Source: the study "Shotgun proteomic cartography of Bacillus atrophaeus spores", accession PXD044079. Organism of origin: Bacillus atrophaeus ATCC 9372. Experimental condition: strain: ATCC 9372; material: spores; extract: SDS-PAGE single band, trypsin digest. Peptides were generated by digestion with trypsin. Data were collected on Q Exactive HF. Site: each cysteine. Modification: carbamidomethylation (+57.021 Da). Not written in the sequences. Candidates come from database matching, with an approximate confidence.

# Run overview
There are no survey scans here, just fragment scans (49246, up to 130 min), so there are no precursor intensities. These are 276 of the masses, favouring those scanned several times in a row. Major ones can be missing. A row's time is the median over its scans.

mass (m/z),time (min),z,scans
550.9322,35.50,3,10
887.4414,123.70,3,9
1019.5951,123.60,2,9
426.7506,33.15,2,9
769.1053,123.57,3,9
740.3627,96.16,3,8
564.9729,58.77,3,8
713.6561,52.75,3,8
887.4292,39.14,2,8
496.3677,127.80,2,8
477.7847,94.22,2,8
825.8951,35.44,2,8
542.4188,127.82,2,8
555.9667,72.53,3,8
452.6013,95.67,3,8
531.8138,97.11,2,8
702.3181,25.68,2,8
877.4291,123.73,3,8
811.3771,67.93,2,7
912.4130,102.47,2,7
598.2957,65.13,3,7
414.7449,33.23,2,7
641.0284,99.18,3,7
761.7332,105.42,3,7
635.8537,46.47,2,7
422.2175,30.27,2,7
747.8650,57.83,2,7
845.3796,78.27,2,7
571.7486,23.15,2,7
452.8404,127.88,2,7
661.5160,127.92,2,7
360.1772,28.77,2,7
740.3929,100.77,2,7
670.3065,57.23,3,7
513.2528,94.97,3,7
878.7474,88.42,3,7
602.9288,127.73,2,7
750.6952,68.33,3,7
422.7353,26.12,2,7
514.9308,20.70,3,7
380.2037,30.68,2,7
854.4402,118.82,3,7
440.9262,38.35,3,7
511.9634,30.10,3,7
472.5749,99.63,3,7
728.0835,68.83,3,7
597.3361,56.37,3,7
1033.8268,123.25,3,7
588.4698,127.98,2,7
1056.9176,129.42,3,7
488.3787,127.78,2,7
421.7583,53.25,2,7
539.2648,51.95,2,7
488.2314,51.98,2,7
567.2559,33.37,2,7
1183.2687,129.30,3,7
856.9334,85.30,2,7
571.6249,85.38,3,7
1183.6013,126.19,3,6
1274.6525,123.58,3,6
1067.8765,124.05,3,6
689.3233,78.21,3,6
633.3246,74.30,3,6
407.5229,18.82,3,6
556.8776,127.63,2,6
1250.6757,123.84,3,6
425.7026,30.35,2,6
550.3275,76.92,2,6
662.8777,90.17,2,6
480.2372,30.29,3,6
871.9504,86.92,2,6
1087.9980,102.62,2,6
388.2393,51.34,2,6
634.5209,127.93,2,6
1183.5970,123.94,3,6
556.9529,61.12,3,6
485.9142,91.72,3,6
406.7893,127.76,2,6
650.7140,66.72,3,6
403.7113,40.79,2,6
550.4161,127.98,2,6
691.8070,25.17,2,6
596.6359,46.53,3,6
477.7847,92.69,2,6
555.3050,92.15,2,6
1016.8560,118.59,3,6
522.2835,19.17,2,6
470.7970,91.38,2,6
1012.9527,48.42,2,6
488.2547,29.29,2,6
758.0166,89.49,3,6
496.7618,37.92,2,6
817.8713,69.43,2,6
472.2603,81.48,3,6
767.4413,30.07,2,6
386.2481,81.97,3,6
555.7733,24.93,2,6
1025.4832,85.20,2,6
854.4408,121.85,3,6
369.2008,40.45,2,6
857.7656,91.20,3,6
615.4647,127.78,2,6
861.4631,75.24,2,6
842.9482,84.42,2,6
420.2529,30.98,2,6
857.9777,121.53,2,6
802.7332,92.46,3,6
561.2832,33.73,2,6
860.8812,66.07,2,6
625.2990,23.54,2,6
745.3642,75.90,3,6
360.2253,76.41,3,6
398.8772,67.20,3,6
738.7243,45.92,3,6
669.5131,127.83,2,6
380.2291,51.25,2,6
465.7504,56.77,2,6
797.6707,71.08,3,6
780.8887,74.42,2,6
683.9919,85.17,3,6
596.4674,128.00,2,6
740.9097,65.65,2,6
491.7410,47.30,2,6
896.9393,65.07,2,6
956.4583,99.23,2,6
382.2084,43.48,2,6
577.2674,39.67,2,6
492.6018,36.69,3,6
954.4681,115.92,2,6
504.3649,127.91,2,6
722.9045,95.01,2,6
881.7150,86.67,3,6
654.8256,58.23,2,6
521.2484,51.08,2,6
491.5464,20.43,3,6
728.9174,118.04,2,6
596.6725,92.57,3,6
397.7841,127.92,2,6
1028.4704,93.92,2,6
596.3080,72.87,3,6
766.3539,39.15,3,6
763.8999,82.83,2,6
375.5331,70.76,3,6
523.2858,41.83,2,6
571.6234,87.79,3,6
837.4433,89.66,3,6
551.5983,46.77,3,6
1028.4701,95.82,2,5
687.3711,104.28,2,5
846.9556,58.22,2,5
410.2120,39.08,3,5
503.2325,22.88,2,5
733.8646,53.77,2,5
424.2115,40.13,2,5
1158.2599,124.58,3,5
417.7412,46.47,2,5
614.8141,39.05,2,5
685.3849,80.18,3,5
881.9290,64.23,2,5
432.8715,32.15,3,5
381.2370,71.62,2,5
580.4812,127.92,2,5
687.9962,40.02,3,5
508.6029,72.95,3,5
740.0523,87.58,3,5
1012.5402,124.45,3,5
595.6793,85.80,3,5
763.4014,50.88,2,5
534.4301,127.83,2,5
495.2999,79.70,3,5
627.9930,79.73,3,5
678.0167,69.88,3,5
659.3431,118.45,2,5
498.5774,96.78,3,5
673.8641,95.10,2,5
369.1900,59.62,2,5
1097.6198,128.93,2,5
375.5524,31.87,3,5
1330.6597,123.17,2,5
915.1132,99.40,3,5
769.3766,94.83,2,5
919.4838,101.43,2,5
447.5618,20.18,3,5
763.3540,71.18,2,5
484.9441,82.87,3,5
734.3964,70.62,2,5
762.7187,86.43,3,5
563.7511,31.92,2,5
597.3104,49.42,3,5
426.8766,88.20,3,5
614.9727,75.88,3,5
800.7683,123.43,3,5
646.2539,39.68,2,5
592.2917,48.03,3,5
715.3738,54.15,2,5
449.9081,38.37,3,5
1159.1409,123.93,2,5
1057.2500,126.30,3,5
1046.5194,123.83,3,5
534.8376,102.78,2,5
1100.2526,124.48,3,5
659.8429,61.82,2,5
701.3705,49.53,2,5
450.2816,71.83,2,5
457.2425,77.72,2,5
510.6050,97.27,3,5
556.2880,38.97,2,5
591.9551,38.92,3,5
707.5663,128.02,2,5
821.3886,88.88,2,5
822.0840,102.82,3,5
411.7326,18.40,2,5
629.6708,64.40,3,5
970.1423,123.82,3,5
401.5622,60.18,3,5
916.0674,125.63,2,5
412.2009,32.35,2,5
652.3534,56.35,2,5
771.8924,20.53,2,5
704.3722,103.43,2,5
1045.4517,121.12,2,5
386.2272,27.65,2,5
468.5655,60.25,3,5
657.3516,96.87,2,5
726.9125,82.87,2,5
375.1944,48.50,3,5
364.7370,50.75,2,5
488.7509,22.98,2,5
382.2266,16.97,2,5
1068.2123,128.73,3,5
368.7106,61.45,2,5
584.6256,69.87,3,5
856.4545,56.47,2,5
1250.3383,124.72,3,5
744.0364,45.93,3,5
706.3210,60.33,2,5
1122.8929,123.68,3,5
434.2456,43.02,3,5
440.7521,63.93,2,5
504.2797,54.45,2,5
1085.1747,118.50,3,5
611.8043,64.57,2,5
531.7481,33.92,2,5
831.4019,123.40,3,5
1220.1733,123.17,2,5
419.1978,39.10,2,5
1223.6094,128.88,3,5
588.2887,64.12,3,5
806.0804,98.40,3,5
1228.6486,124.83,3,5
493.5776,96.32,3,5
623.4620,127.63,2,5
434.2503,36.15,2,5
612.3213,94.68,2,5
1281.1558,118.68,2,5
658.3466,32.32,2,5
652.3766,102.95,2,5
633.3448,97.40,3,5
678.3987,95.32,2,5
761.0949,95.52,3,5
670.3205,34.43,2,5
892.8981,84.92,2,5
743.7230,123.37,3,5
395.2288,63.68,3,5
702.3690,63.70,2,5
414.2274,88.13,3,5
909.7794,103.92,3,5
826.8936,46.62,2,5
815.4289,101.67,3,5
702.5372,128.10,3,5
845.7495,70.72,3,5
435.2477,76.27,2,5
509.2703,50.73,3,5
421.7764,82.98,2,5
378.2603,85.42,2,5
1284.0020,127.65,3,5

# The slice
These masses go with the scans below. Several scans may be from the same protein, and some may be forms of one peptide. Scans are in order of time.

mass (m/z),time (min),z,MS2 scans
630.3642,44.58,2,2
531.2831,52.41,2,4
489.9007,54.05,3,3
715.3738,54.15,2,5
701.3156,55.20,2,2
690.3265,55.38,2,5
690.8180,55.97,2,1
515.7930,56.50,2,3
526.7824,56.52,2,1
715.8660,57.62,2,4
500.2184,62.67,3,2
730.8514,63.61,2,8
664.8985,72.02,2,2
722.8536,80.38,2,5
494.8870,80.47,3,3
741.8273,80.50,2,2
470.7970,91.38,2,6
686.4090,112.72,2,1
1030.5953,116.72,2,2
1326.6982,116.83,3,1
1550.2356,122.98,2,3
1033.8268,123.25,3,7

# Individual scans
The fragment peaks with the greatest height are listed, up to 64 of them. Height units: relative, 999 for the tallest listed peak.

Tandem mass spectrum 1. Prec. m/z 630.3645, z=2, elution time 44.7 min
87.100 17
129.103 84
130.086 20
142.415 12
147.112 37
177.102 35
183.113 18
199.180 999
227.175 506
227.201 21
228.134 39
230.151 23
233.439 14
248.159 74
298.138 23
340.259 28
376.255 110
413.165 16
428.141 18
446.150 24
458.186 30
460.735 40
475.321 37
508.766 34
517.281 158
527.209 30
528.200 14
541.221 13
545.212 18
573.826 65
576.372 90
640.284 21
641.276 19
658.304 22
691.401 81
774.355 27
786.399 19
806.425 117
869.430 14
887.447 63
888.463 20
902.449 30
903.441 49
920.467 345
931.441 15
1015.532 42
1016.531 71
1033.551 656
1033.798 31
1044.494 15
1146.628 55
Peaks accounted for: y1 = 147.112, y2 = 248.159, y3 = 376.255, y4 = 475.321, y5 = 576.372, y6 = 691.401, y7 = 806.425, y8 = 920.467, y8^2+ = 460.735, y9 = 1033.551, y9^2+ = 517.281, y10 = 1146.628, y10^2+ = 573.826, b2 = 227.175, b3 = 340.259, y1-H2O = 129.103, y1-NH3 = 130.086, y2-H2O = 230.151, y8-H2O = 902.449, y8-NH3 = 903.441, y9-H2O = 1015.532, y9-NH3 = 1016.531, y9-NH3^2+ = 508.766, a2 = 199.180, int LN = 228.134, int NDDT = 446.150, int LNDD = 458.186
Likeliest peptide: IILNDDTVKTK [very high]
From: Spore peptidoglycan hydrolase (BATR1942_18690, A0ABN3ZFU9)

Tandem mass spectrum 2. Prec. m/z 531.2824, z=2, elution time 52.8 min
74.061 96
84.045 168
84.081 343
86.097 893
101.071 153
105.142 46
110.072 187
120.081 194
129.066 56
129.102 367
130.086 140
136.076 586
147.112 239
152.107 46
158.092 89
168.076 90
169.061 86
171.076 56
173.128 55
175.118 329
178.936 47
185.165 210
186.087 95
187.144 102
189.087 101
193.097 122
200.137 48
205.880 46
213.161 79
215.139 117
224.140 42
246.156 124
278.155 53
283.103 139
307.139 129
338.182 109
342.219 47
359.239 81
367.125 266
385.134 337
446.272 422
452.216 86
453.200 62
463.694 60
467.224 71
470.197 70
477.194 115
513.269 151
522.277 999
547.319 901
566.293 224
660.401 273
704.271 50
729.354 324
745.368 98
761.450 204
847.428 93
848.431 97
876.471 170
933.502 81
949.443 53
Peaks accounted for: y1 = 175.118, y2 = 246.156, y3 = 359.239, y4 = 446.272, y5 = 547.319, y6 = 660.401, y7 = 761.450, y8 = 876.471, y9 = 933.502, b2 = 186.087, b2-H2O = 168.076, b2-NH3 = 169.061, b3-H2O = 283.103, b4-NH3 = 385.134, a1 = 101.071, a2 = 158.092, precursor-H2O^2+ = 522.277, int TS-H2O = 171.076, int TL-CO = 187.144, int TS = 189.087, int TL = 215.139, Imm-T = 74.061, Imm-Q-NH3 = 84.045, Imm-L/I = 86.097
Likeliest peptide: QGDTLTSIAR [very high]
From: Spore peptidoglycan hydrolase (BATR1942_18690, A0ABN3ZFU9)

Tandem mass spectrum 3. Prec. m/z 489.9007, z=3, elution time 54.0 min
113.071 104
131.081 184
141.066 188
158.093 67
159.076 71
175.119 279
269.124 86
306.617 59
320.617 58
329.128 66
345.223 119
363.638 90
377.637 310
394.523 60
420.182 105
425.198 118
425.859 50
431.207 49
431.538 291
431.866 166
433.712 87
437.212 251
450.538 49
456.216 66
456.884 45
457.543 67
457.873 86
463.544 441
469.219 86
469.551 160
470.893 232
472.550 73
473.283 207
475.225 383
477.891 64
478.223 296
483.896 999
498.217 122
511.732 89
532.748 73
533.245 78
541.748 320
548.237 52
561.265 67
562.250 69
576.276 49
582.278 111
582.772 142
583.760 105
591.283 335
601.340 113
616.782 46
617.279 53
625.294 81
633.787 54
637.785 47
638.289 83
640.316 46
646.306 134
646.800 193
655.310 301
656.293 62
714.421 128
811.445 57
Peaks accounted for: y1 = 175.119, y3 = 345.223, y4 = 473.283, y5 = 601.340, y6 = 714.421, y9^2+ = 541.748, y10^2+ = 591.283, y10^3+ = 394.523, y11^2+ = 655.310, y11^3+ = 437.212, y12^3+ = 470.893, b2 = 159.076, y1-NH3 = 158.093, y7-NH3 = 811.445, y9-H2O^2+ = 532.748, y10-H2O^2+ = 582.278, y10-NH3^2+ = 582.772, y11-H2O^2+ = 646.306, y11-NH3^2+ = 646.800, b2-H2O = 141.066, b3-H2O = 269.124, a2 = 131.081, precursor-H2O^3+ = 483.896, y9-H2O^2+ 13C = 533.245
Likeliest peptide: GTQVSENLQQAVR, carrying a calcium ion in place of two protons (+37.947 Da) at an undetermined site [high]
From: Spore peptidoglycan hydrolase (BATR1942_18690, A0ABN3ZFU9)

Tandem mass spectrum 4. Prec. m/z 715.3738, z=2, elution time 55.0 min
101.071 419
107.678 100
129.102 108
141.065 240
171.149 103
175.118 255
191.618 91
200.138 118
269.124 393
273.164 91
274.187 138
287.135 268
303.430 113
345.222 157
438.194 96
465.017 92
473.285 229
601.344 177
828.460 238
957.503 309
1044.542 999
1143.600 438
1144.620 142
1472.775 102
Compared with scan 3, the neutral mass is about 37.95 Da lighter. Recurring here: scan 3's y1, y3, y4 and y5.
Peaks accounted for: y1 = 175.118, y2 = 274.187, y3 = 345.222, y4 = 473.285, y5 = 601.344, y7 = 828.460, y8 = 957.503, y9 = 1044.542, y10 = 1143.600, b3 = 287.135, b2-H2O = 141.065, b3-H2O = 269.124, Imm-Q = 101.071
Likeliest peptide: GTQVSENLQQAVR [very high]
From: Spore peptidoglycan hydrolase (BATR1942_18690, A0ABN3ZFU9)

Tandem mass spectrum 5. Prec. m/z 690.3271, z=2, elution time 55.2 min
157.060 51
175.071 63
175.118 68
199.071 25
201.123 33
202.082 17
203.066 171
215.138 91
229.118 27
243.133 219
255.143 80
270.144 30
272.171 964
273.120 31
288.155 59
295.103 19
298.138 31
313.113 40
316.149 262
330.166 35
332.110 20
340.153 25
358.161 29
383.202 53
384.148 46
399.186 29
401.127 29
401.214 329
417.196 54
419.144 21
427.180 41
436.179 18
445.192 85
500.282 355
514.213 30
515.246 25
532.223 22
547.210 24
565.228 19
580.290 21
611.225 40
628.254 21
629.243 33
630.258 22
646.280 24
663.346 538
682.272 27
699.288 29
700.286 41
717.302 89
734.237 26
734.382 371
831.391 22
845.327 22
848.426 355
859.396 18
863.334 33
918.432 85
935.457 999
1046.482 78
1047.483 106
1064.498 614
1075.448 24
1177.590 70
Peaks accounted for: y1 = 175.118, y2 = 272.171, y3 = 401.214, y4 = 500.282, y5 = 663.346, y6 = 734.382, y7 = 848.426, y8 = 935.457, y9 = 1064.498, y10 = 1177.590, b2 = 203.066, b3 = 316.149, b4 = 445.192, b5 = 532.223, b7 = 717.302, y2-NH3 = 255.143, y3-H2O = 383.202, y7-NH3 = 831.391, y8-NH3 = 918.432, y9-H2O = 1046.482, y10-H2O^2+ = 580.290, b3-H2O = 298.138, b4-H2O = 427.180, b5-H2O = 514.213, b6-H2O = 628.254, b6-NH3 = 629.243, b7-H2O = 699.288, b8-NH3 = 863.334, a2 = 175.071, a3 = 288.155, a4 = 417.196, int DI-CO = 201.123, int SN = 202.082, int IE-CO = 215.138, int DI = 229.118, int IE = 243.133, int SNA = 273.120, int IES = 330.166, int DIE-H2O = 340.153, int DIE = 358.161, int SNAY = 436.179
Likeliest peptide: SDIESNAYVEPR [very high]
From: Spore peptidoglycan hydrolase (BATR1942_18690, A0ABN3ZFU9)

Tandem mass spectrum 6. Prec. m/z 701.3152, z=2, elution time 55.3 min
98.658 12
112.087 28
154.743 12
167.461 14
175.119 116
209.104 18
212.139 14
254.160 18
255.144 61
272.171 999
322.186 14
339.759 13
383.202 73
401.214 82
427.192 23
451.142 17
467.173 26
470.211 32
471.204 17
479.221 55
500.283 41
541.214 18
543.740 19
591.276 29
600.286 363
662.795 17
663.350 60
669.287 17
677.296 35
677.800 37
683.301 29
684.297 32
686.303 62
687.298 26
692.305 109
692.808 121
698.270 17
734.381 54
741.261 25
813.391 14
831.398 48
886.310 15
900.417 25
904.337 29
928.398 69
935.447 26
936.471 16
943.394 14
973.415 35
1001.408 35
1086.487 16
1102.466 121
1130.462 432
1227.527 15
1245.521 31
Against scan 5, the neutral mass is about 21.98 Da heavier. Recurring here: scan 5's y1, y2, y3, y4, y5, y6 and y8. Moved by the same mass: that scan's b4 to 467.173, y9 to 1086.487.
Peaks accounted for: y1 = 175.119, y2 = 272.171, y3 = 401.214, y4 = 500.283, y5 = 663.350, y6 = 734.381, y8 = 935.447, y9 = 1086.487, y9^2+ = 543.740, y10^2+ = 600.286, b4 = 467.173, b9 = 1001.408, b10 = 1130.462, b11 = 1227.527, y2-H2O = 254.160, y2-NH3 = 255.144, y3-H2O = 383.202, y7-NH3 = 831.398, y10-H2O^2+ = 591.276, a10 = 1102.466, precursor-H2O^2+ = 692.305, precursor-NH3^2+ = 692.808, Imm-R-NH3 = 112.087
Likeliest peptide: SDIESNAYVEPR and a sodium ion in place of a proton (+21.982 Da), position not fixed by the fragments [high]
From: Spore peptidoglycan hydrolase (BATR1942_18690, A0ABN3ZFU9)

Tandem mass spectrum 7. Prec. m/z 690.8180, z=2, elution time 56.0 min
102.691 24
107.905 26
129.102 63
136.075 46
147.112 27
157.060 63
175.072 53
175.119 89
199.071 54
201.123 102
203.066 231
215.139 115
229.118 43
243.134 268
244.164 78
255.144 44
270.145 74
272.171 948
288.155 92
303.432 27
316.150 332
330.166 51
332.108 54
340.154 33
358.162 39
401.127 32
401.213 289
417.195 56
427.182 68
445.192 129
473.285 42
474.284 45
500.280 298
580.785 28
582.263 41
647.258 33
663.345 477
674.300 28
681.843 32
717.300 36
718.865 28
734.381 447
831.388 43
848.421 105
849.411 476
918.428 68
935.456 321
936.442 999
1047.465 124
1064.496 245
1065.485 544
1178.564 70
Relative to scan 5, the neutral mass is about 0.98 Da heavier. The peaks in common include scan 5's b3, b4, y1, y2, y3, y4, y5 and y6. Moved by the same mass: that scan's y7 to 849.411, y8 to 936.442, y9 to 1065.485, y10 to 1178.564.
Peaks accounted for: y1 = 175.119, y2 = 272.171, y3 = 401.213, y4 = 500.280, y5 = 663.345, y6 = 734.381, y7 = 849.411, y8 = 936.442, y9 = 1065.485, y10 = 1178.564, b2 = 203.066, b3 = 316.150, b4 = 445.192, b6 = 647.258, y2-NH3 = 255.144, y7-H2O = 831.388, y8-H2O = 918.428, y9-H2O = 1047.465, y10-H2O^2+ = 580.785, b4-H2O = 427.182, a2 = 175.072, a3 = 288.155, a4 = 417.195, int DI-CO = 201.123, int IE-CO = 215.139, int DI = 229.118, int IE = 243.134, int IES = 330.166, int ESN[+0.9840] = 332.108, int DIE = 358.162, Imm-Y = 136.075
Likeliest peptide: SDIESN[+0.9840]AYVEPR [very high]
From: Spore peptidoglycan hydrolase (BATR1942_18690, A0ABN3ZFU9)

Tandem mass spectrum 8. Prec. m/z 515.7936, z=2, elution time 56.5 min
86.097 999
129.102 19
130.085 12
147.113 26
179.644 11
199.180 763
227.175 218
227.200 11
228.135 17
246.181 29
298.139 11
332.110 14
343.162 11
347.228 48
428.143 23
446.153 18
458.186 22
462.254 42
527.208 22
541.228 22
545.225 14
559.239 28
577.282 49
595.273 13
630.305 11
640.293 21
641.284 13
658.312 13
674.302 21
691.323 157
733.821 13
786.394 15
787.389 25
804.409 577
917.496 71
Against scan 1, this peptide measures about 229.14 Da lighter. Shared peaks include scan 1's b2 and y1. Moved by the same mass: scan 1's y4 to 246.181 (y2 here), y5 to 347.228 (y3 here), y6 to 462.254 (y4 here), y7 to 577.282 (y5 here), y8 to 691.323 (y6 here).
Peaks accounted for: y1 = 147.113, y2 = 246.181, y3 = 347.228, y4 = 462.254, y5 = 577.282, y6 = 691.323, y7 = 804.409, y8 = 917.496, b2 = 227.175, y1-H2O = 129.102, y1-NH3 = 130.085, y6-NH3 = 674.302, y7-H2O = 786.394, y7-NH3 = 787.389, a2 = 199.180, int LN = 228.135, int DDT = 332.110, int LND = 343.162, int NDDT = 446.153, int LNDD = 458.186, Imm-L/I = 86.097
Likeliest peptide: IILNDDTVK [very high]
From: Spore peptidoglycan hydrolase (BATR1942_18690, A0ABN3ZFU9)

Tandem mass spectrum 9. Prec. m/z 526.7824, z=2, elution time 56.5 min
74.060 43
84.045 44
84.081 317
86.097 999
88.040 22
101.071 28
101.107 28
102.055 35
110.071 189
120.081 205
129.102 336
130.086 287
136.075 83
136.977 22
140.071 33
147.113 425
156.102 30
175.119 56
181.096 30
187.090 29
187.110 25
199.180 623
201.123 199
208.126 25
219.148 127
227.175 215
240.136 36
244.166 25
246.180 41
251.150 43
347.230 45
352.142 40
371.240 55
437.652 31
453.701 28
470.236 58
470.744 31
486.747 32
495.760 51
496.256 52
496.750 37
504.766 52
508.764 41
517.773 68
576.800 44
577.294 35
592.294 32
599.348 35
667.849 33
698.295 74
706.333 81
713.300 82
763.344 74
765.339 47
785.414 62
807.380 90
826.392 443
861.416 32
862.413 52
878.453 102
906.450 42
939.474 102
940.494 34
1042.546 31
Against scan 8, this peptide measures about 21.98 Da heavier. Recurring here: scan 8's b2, y1, y2 and y3. Moved by the same mass: that scan's y6 to 713.300, y7 to 826.392, y8 to 939.474.
Peaks accounted for: y1 = 147.113, y2 = 246.180, y3 = 347.230, y6 = 713.300, y7 = 826.392, y8 = 939.474, y8^2+ = 470.236, b2 = 227.175, b6 = 706.333, b7 = 807.380, b8 = 906.450, y1-H2O = 129.102, y1-NH3 = 130.086, a2 = 199.180, a8 = 878.453, precursor-H2O^2+ = 517.773, int TV = 201.123, Imm-T = 74.060, Imm-K-NH3 = 84.081, Imm-L/I = 86.097, Imm-D = 88.040, Imm-K = 101.107
Likeliest peptide: IILNDDTVK with a sodium ion in place of a proton (+21.982 Da) (unlocalised) [high]
From: Spore peptidoglycan hydrolase (BATR1942_18690, A0ABN3ZFU9)

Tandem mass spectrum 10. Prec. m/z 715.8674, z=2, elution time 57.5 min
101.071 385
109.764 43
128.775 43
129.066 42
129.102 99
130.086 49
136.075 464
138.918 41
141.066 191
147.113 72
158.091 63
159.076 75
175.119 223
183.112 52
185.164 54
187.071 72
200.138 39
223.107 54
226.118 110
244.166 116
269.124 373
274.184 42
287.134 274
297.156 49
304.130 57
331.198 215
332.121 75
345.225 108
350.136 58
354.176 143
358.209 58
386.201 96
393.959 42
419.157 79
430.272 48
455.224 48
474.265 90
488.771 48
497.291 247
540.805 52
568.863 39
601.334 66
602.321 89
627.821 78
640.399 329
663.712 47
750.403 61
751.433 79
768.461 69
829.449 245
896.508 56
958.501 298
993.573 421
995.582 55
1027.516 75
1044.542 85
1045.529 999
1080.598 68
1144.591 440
Compared with scan 4, this peptide measures about 0.99 Da heavier. Recurring here: that scan's b3, y1, y2 and y3. Moved by the same mass: that scan's y4 to 474.265, y5 to 602.321, y7 to 829.449, y8 to 958.501, y9 to 1045.529.
Peaks accounted for: y1 = 175.119, y2 = 274.184, y3 = 345.225, y4 = 474.265, y5 = 602.321, y6^2+ = 358.209, y7 = 829.449, y8 = 958.501, y9 = 1045.529, y10 = 1144.591, b2 = 159.076, b3 = 287.134, b4 = 386.201, y1-NH3 = 158.091, y9-H2O = 1027.516, y11-H2O^2+ = 627.821, b2-H2O = 141.066, b3-H2O = 269.124, b5-H2O = 455.224, Imm-Q = 101.071
Likeliest peptide: GTQVSENLQQ[+0.9840]AVR [high]
From: Spore peptidoglycan hydrolase (BATR1942_18690, A0ABN3ZFU9)

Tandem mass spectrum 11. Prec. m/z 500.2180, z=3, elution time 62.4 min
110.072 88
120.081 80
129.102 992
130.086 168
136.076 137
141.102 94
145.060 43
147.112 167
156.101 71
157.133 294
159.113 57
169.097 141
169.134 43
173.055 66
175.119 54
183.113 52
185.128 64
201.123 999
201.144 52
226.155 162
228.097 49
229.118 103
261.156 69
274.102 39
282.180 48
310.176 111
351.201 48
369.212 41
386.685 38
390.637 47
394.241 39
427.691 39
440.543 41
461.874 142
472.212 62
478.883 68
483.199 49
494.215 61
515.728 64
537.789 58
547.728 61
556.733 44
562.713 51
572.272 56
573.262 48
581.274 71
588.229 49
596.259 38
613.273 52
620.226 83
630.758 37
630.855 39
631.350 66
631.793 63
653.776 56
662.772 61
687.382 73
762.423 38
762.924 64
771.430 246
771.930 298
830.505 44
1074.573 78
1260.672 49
Peaks accounted for: y1 = 147.112, y9^2+ = 556.733, y10^2+ = 613.273, y12^3+ = 461.874, b2 = 173.055, b3 = 274.102, y1-H2O = 129.102, y1-NH3 = 130.086, y9-H2O^2+ = 547.728, y10-CH4SO^2+ = 581.274, a2 = 145.060, precursor-CH4SO^3+ = 478.883, precursor-H2O^3+ = 494.215
Likeliest peptide: DGTLEEPPM[+15.9949]TNLK and a calcium ion in place of two protons (+37.947 Da), position not fixed by the fragments [low]
From: Spore peptidoglycan hydrolase (BATR1942_18690, A0ABN3ZFU9), if the peptide is right

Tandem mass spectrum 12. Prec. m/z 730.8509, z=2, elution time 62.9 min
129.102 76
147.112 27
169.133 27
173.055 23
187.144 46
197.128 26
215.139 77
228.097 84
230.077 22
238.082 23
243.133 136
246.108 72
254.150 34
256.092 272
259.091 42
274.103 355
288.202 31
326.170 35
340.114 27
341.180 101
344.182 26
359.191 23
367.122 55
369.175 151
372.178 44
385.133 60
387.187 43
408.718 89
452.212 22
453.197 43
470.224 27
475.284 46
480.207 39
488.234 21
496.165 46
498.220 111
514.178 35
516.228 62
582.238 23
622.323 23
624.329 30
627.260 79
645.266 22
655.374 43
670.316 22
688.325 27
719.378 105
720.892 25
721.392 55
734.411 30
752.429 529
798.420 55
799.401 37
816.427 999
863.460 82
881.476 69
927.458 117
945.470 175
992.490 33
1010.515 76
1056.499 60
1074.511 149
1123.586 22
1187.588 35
Peaks accounted for: y1 = 147.112, y4 = 475.284, y5 = 622.323, y6 = 719.378, y7 = 816.427, y7^2+ = 408.718, y8 = 945.470, y9 = 1074.511, y10 = 1187.588, b2 = 173.055, b3 = 274.103, b4 = 387.187, b5 = 516.228, b6 = 645.266, y1-H2O = 129.102, y6-CH4SO = 655.374, y7-CH4SO = 752.429, y7-H2O = 798.420, y7-NH3 = 799.401, y8-CH4SO = 881.476, y8-H2O = 927.458, y9-CH4SO = 1010.515, y9-H2O = 1056.499, b3-H2O = 256.092, b4-H2O = 369.175, b5-H2O = 498.220, b6-H2O = 627.260, a3 = 246.108, a4 = 359.191, a5 = 488.234, int TL-CO = 187.144, int TL-H2O = 197.128, int TL = 215.139, int LE = 243.133, int EE = 259.091, int TLE-H2O = 326.170, int TLE = 344.182, int LEE = 372.178, int EEPP = 453.197
Likeliest peptide: DGTLEEPPM[+15.9949]TNLK [very high]
From: Spore peptidoglycan hydrolase (BATR1942_18690, A0ABN3ZFU9)

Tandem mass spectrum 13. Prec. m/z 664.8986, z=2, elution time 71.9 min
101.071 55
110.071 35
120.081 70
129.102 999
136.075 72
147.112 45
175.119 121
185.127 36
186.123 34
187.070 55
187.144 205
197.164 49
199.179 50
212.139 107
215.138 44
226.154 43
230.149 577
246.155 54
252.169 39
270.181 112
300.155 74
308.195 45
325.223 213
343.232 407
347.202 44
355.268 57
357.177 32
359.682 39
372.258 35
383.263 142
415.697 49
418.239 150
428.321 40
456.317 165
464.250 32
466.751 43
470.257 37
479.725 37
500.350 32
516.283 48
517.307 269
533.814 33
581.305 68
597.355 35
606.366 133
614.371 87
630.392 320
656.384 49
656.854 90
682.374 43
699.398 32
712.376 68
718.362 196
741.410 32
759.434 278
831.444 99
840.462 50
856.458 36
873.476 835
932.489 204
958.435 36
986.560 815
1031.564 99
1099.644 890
Peaks accounted for: y1 = 175.119, y2 = 246.155, y3 = 347.202, y4 = 418.239, y5 = 517.307, y6 = 630.392, y7 = 759.434, y8 = 873.476, y9 = 986.560, y10 = 1099.644, y11^2+ = 614.371, b2 = 230.149, b3 = 343.232, b4 = 456.317, b6 = 699.398, y8-NH3 = 856.458, b2-H2O = 212.139, b3-H2O = 325.223, b6-NH3 = 682.374, b10-NH3^2+ = 533.814, a4 = 428.321, precursor-NH3^2+ = 656.384, int KLL = 355.268, int LNE = 357.177, int LLNE = 470.257
Likeliest peptide: TKLLNEIVATAR [very high]
From: Spore peptidoglycan hydrolase (BATR1942_18690, A0ABN3ZFU9)

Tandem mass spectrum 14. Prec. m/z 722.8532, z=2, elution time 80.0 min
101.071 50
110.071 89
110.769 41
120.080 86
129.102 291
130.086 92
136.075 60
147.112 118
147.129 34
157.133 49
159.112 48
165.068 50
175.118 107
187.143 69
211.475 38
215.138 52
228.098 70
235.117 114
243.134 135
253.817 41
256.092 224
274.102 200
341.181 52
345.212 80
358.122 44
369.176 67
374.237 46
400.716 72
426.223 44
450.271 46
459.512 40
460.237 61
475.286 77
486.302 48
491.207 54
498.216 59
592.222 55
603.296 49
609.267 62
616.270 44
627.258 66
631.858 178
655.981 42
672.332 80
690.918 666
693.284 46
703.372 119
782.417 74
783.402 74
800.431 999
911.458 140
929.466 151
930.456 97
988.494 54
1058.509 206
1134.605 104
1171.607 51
Compared with scan 12, this peptide measures about 16.00 Da lighter. The peaks in common include scan 12's b3, y1 and y4. Moved by the same mass, divided by the ion's charge: scan 12's y6 to 703.372, y7 to 800.431, y7^2+ to 400.716, y8 to 929.466, y9 to 1058.509.
Peaks accounted for: y1 = 147.112, y3 = 374.237, y4 = 475.286, y6 = 703.372, y7 = 800.431, y7^2+ = 400.716, y8 = 929.466, y9 = 1058.509, y10 = 1171.607, b3 = 274.102, y1-H2O = 129.102, y1-NH3 = 130.086, y7-H2O = 782.417, y7-NH3 = 783.402, y8-H2O = 911.458, b3-H2O = 256.092, b4-H2O = 369.176, b5-H2O = 498.216, b6-H2O = 627.258, int TL-CO = 187.143, int TL = 215.138, int LE = 243.134
Likeliest peptide: DGTLEEPPMTNLK [very high]
From: Spore peptidoglycan hydrolase (BATR1942_18690, A0ABN3ZFU9)

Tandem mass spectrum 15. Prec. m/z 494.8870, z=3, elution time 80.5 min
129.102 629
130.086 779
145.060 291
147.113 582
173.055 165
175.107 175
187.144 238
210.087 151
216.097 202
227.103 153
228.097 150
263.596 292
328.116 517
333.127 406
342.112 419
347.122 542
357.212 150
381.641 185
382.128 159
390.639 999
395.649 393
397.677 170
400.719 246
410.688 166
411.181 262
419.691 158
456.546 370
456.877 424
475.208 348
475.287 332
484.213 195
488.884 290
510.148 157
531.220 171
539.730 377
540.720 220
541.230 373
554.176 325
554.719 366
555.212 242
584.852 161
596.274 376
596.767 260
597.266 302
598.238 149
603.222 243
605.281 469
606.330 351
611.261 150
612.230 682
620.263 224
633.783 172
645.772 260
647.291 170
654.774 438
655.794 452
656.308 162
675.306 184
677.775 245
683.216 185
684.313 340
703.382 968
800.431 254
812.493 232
Compared with scan 14, the neutral mass is about 37.95 Da heavier. Recurring here: that scan's y1, y4, y6, y7 and y7^2+.
Peaks accounted for: y1 = 147.113, y4 = 475.287, y5 = 606.330, y6 = 703.382, y7 = 800.431, y7^2+ = 400.719, y10^2+ = 605.281, y11^2+ = 655.794, y12^2+ = 684.313, y12^3+ = 456.546, b2 = 173.055, b5 = 554.176, b6 = 683.216, y1-H2O = 129.102, y1-NH3 = 130.086, y3-NH3 = 357.212, y9-H2O^2+ = 539.730, y10-H2O^2+ = 596.274, y10-NH3^2+ = 596.767, y11-NH3^2+ = 647.291, y12-H2O^2+ = 675.306, a2 = 145.060, precursor-H2O^3+ = 488.884, int TLE[+37.9469] = 382.128, y12^3+ 13C = 456.877, y10-NH3^2+ 13C = 597.266
Likeliest peptide: DGTLEEPPMTNLK, carrying a calcium ion in place of two protons (+37.947 Da) at an undetermined site [high]
From: Spore peptidoglycan hydrolase (BATR1942_18690, A0ABN3ZFU9)

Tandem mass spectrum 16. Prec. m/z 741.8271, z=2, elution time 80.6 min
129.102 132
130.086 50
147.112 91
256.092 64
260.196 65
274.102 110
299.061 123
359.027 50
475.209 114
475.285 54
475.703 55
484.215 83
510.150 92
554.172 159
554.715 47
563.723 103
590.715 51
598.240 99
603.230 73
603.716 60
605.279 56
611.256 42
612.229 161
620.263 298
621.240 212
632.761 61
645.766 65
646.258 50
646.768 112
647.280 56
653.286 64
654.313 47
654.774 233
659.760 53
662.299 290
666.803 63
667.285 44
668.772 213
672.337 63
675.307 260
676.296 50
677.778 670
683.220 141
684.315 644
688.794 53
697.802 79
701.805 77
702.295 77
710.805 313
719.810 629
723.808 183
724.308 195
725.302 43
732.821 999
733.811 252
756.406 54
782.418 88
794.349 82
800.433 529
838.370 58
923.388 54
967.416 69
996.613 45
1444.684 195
The same neutral mass as scan 15, in a different charge state and at about the same time. A modification may sit on another residue here, which would move the fragments between the two sites. The peaks in common include that scan's b6, y1, y4, y7, y10^2+ and y12^2+.
Peaks accounted for: y1 = 147.112, y2 = 260.196, y4 = 475.285, y7 = 800.433, y8 = 967.416, y8^2+ = 484.215, y10^2+ = 605.279, y12^2+ = 684.315, b3 = 274.102, b6 = 683.220, y1-H2O = 129.102, y1-NH3 = 130.086, y7-H2O = 782.418, y8-H2O^2+ = 475.209, y8-NH3^2+ = 475.703, y11-NH3^2+ = 647.280, y12-H2O^2+ = 675.307, b3-H2O = 256.092, precursor-H2O^2+ = 732.821
Likeliest peptide: DGTLEEPPMTNLK, carrying a calcium ion in place of two protons (+37.947 Da) at an undetermined site [high]
From: Spore peptidoglycan hydrolase (BATR1942_18690, A0ABN3ZFU9)

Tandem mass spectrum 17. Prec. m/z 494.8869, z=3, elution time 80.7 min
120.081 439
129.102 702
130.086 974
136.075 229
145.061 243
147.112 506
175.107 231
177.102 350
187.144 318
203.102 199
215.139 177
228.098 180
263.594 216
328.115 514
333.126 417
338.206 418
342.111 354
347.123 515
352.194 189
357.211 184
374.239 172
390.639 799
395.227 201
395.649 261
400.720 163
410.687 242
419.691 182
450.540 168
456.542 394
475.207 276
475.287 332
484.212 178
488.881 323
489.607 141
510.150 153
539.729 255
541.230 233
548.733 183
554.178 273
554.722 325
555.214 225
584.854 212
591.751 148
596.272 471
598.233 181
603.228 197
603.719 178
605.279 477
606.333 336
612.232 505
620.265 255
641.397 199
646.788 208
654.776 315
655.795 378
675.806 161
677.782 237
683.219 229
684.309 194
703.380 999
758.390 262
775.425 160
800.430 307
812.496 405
Same precursor as scan 15 and at about the same time. Recurring here: scan 15's y5, y6, y7, y7^2+, y10^2+, y11^2+, y12^2+ and y12^3+.
Peaks accounted for: y1 = 147.112, y3 = 374.239, y4 = 475.287, y5 = 606.333, y6 = 703.380, y6^2+ = 352.194, y7 = 800.430, y7^2+ = 400.720, y9^2+ = 548.733, y10^2+ = 605.279, y11^2+ = 655.795, y12^2+ = 684.309, y12^3+ = 456.542, b5 = 554.178, b6 = 683.219, y1-H2O = 129.102, y1-NH3 = 130.086, y3-NH3 = 357.211, y9-H2O^2+ = 539.729, y10-H2O^2+ = 596.272, y11-H2O^2+ = 646.788, y12-NH3^2+ = 675.806, a2 = 145.061, precursor-H2O^3+ = 488.881
Likeliest peptide: DGTLEEPPMTNLK plus a calcium ion in place of two protons (+37.947 Da), site not determined [high]
From: Spore peptidoglycan hydrolase (BATR1942_18690, A0ABN3ZFU9)

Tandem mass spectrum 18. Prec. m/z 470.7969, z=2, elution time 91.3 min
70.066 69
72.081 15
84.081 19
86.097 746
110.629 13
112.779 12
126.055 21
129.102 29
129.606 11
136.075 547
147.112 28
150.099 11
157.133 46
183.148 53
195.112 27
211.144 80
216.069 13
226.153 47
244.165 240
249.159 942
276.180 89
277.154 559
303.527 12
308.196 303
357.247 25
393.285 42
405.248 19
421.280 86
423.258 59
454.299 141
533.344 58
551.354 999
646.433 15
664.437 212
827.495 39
Peaks accounted for: y1 = 147.112, y2 = 244.165, y3 = 357.247, y4 = 454.299, y5 = 551.354, y5^2+ = 276.180, y6 = 664.437, y7 = 827.495, b2 = 277.154, y1-H2O = 129.102, y2-H2O = 226.153, a2 = 249.159, int IP-CO = 183.148, int PP = 195.112, int IP = 211.144, int IPP = 308.196, int PPLP = 405.248, int IPPL = 421.280, Imm-P = 70.066, Imm-K-NH3 = 84.081, Imm-L/I = 86.097, Imm-Y = 136.075
Likeliest peptide: LYIPPLPK [very high]
From: Spore peptidoglycan hydrolase (BATR1942_18690, A0ABN3ZFU9)

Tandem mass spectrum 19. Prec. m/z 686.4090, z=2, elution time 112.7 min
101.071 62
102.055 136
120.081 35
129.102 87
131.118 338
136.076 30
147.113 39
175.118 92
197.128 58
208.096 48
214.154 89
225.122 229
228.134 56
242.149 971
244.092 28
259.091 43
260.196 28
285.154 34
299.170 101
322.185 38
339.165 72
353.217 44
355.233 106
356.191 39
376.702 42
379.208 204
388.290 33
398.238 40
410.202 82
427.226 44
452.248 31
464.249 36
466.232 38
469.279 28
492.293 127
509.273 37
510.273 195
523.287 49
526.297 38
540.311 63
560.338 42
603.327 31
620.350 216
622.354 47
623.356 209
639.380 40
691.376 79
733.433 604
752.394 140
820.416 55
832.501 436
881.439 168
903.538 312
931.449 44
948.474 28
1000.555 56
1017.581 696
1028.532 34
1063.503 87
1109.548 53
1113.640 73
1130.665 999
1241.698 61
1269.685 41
Peaks accounted for: y1 = 175.118, y2 = 322.185, y3 = 379.208, y4 = 492.293, y5 = 620.350, y6 = 733.433, y7 = 832.501, y8 = 903.538, y9 = 1017.581, y10 = 1130.665, b2 = 242.149, b3 = 355.233, b4 = 469.279, b5 = 540.311, b6 = 639.380, y5-NH3 = 603.327, y9-NH3 = 1000.555, y10-NH3 = 1113.640, y11-NH3 = 1241.698, b2-NH3 = 225.122, b4-NH3 = 452.248, b5-NH3 = 523.287, b6-NH3 = 622.354, a2 = 214.154, int LN = 228.134, int NAV = 285.154, int LNA = 299.170, int QLN = 356.191, int LNAV = 398.238, int QLNA = 427.226, Imm-Q = 101.071, Imm-F = 120.081
Likeliest peptide: IQLNAVLQIGFR [very high]
From: Spore peptidoglycan hydrolase (BATR1942_18690, A0ABN3ZFU9)

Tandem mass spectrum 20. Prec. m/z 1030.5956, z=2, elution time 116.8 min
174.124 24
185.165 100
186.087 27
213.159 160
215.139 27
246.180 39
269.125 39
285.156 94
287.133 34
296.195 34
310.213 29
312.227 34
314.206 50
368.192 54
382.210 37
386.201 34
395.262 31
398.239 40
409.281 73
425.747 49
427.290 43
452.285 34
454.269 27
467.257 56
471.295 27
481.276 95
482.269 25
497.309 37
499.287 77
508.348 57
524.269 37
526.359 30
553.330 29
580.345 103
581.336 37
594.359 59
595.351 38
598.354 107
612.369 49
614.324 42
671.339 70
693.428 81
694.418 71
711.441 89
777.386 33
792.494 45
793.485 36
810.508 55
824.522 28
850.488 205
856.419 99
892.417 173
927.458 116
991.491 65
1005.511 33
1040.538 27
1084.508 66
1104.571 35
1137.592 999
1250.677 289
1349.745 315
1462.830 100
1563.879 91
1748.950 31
Peaks accounted for: y2 = 246.180, y4 = 524.269, y5 = 671.339, y7 = 856.419, y8 = 927.458, y9 = 1040.538, y10 = 1137.592, y11 = 1250.677, y12 = 1349.745, y13 = 1462.830, y14 = 1563.879, y16 = 1748.950, b2 = 213.159, b3 = 312.227, b5 = 497.309, b6 = 598.354, b7 = 711.441, b8 = 810.508, b6-H2O = 580.345, b7-H2O = 693.428, b7-NH3 = 694.418, b8-H2O = 792.494, b8-NH3 = 793.485, a2 = 185.165, int GQ = 186.087, int TI = 215.139, int GQT-H2O = 269.125, int VGQ = 285.156, int GQT = 287.133, int TIV-H2O = 296.195, int VIP = 310.213, int TIV = 314.206, int VGQT = 386.201, int IPIA = 395.262, int TIVI = 427.290, int PIAGQ = 467.257
Likeliest peptide: LVVGQTIVIPIAGQFYDVK [very high]
From: Spore peptidoglycan hydrolase (BATR1942_18690, A0ABN3ZFU9)

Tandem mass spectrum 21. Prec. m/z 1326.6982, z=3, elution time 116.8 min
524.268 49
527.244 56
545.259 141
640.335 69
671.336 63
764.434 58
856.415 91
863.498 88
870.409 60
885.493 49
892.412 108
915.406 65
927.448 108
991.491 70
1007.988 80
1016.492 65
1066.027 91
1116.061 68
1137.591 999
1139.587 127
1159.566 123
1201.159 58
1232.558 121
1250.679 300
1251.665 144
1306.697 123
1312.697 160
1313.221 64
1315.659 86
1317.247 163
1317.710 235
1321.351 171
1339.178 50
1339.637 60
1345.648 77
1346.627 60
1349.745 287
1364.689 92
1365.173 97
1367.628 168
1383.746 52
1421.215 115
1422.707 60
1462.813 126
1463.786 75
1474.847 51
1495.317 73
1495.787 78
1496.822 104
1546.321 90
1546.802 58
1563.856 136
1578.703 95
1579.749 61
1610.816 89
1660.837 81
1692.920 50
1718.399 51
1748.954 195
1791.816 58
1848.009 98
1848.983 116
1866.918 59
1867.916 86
Peaks accounted for: -
Likeliest peptide: unassigned

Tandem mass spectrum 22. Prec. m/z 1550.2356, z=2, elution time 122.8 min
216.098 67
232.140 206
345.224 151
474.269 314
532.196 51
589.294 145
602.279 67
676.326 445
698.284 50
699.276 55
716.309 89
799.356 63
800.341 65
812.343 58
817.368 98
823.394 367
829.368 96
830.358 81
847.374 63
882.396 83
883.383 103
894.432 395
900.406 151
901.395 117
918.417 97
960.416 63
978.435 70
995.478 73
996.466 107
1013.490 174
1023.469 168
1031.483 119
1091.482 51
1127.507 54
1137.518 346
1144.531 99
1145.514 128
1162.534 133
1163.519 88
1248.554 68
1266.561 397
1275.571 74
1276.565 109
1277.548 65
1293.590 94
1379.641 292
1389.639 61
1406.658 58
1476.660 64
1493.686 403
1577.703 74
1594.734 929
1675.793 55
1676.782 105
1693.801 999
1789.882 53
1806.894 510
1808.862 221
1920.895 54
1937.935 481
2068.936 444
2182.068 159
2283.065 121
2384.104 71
Peaks accounted for: y2 = 232.140, y3 = 345.224, y4 = 474.269, y5 = 589.294, y6 = 676.326, y7 = 823.394, y8 = 894.432, y9 = 1023.469, y10 = 1137.518, y11 = 1266.561, y12 = 1379.641, y13 = 1493.686, y14 = 1594.734, y15 = 1693.801, y16 = 1806.894, y17 = 1937.935, y19 = 2182.068, b6 = 602.279, b8 = 817.368, b9 = 918.417, b11 = 1162.534, b12 = 1293.590, b13 = 1406.658, y11-H2O = 1248.554, y13-NH3 = 1476.660, y14-NH3 = 1577.703, y15-H2O = 1675.793, y15-NH3 = 1676.782, y17-NH3 = 1920.895, b8-H2O = 799.356, b8-NH3 = 800.341, b9-H2O = 900.406, b9-NH3 = 901.395, b10-H2O = 1013.490, b11-H2O = 1144.531, b11-NH3 = 1145.514, b12-H2O = 1275.571, b12-NH3 = 1276.565, b13-NH3 = 1389.639, int SQ = 216.098
Likeliest peptide: AISDSQNTTLMMIVTNLENEAFSDELGR [very high]
From: Spore peptidoglycan hydrolase (BATR1942_18690, A0ABN3ZFU9)

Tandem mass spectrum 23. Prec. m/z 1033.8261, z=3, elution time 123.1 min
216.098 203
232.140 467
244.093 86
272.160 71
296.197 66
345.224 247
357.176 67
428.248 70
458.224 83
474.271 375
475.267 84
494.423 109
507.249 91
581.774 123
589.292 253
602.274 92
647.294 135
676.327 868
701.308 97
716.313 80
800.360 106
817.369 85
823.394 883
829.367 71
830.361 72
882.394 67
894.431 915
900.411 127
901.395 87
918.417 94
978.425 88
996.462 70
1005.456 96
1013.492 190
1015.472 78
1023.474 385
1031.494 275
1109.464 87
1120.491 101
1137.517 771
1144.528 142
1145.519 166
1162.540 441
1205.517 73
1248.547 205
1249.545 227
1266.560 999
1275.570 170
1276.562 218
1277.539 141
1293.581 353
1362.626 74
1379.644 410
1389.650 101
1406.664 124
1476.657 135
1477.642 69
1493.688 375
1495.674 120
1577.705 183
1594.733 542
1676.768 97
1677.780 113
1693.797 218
Same neutral mass as scan 22, at another charge and at about the same time. Recurring here: scan 22's y8, y9, y10, y11, y12, y13, y14 and y15.
Peaks accounted for: y2 = 232.140, y3 = 345.224, y4 = 474.271, y5 = 589.292, y6 = 676.327, y7 = 823.394, y8 = 894.431, y9 = 1023.474, y10 = 1137.517, y11 = 1266.560, y12 = 1379.644, y13 = 1493.688, y14 = 1594.733, y15 = 1693.797, b3 = 272.160, b6 = 602.274, b8 = 817.369, b9 = 918.417, b10 = 1031.494, b11 = 1162.540, b12 = 1293.581, b13 = 1406.664, y9-H2O = 1005.456, y10-NH3 = 1120.491, y11-H2O = 1248.547, y12-NH3 = 1362.626, y13-NH3 = 1476.657, y14-NH3 = 1577.705, y15-NH3 = 1676.768, b9-H2O = 900.411, b9-NH3 = 901.395, b10-H2O = 1013.492, b11-H2O = 1144.528, b11-NH3 = 1145.519, b12-H2O = 1275.570, b12-NH3 = 1276.562, b13-NH3 = 1389.650, int SQ = 216.098, int EN = 244.093, int NLE = 357.176, int IVTN = 428.248, int TNLE = 458.224, y11-H2O 13C = 1249.545, y15-NH3 13C = 1677.780
Likeliest peptide: AISDSQNTTLMMIVTNLENEAFSDELGR [very high]
From: Spore peptidoglycan hydrolase (BATR1942_18690, A0ABN3ZFU9)

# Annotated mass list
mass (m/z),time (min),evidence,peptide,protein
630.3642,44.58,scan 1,IILNDDTVKTK,Spore peptidoglycan hydrolase (A0ABN3ZFU9)
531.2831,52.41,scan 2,QGDTLTSIAR,Spore peptidoglycan hydrolase (A0ABN3ZFU9)
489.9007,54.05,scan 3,"GTQVSENLQQAVR, carrying a calcium ion in place of two protons (+37.947 Da) at an undetermined site",Spore peptidoglycan hydrolase (A0ABN3ZFU9)
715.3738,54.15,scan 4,GTQVSENLQQAVR,Spore peptidoglycan hydrolase (A0ABN3ZFU9)
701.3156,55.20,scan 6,SDIESNAYVEPR + a sodium ion in place of a proton (+21.982 Da) (site open),Spore peptidoglycan hydrolase (A0ABN3ZFU9)
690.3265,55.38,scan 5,SDIESNAYVEPR,Spore peptidoglycan hydrolase (A0ABN3ZFU9)
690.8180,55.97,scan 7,SDIESN[+0.9840]AYVEPR,Spore peptidoglycan hydrolase (A0ABN3ZFU9)
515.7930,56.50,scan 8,IILNDDTVK,Spore peptidoglycan hydrolase (A0ABN3ZFU9)
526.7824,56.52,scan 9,"IILNDDTVK and a sodium ion in place of a proton (+21.982 Da), position not fixed by the fragments",Spore peptidoglycan hydrolase (A0ABN3ZFU9)
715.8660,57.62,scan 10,GTQVSENLQQ[+0.9840]AVR,Spore peptidoglycan hydrolase (A0ABN3ZFU9)
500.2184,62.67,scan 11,"DGTLEEPPM[+15.9949]TNLK and a calcium ion in place of two protons (+37.947 Da), position not fixed by the fragments (only a guess)","Spore peptidoglycan hydrolase (A0ABN3ZFU9), if the peptide is right"
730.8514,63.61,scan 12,DGTLEEPPM[+15.9949]TNLK,Spore peptidoglycan hydrolase (A0ABN3ZFU9)
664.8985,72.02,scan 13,TKLLNEIVATAR,Spore peptidoglycan hydrolase (A0ABN3ZFU9)
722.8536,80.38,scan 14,DGTLEEPPMTNLK,Spore peptidoglycan hydrolase (A0ABN3ZFU9)
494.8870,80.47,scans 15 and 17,DGTLEEPPMTNLK with a calcium ion in place of two protons (+37.947 Da); the site is not settled,Spore peptidoglycan hydrolase (A0ABN3ZFU9)
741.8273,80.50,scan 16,DGTLEEPPMTNLK + a calcium ion in place of two protons (+37.947 Da) (site open),Spore peptidoglycan hydrolase (A0ABN3ZFU9)
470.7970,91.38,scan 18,LYIPPLPK,Spore peptidoglycan hydrolase (A0ABN3ZFU9)
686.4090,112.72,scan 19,IQLNAVLQIGFR,Spore peptidoglycan hydrolase (A0ABN3ZFU9)
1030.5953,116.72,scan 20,LVVGQTIVIPIAGQFYDVK,Spore peptidoglycan hydrolase (A0ABN3ZFU9)
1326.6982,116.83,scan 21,unlabelled,-
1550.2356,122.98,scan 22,AISDSQNTTLMMIVTNLENEAFSDELGR,Spore peptidoglycan hydrolase (A0ABN3ZFU9)
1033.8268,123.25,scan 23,AISDSQNTTLMMIVTNLENEAFSDELGR,Spore peptidoglycan hydrolase (A0ABN3ZFU9)

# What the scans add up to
- Scans 1, 2, 3, 4, 5, 6, 7, 8, 9, 10, 12, 13, 14, 15, 16, 17, 18, 19, 20, 22 and 23: 11 peptides of Spore peptidoglycan hydrolase (BATR1942_18690, A0ABN3ZFU9). These scans cover residues 33-61, 76-120 and 139-200 of its 426 residues. Scan 11 may belong here too.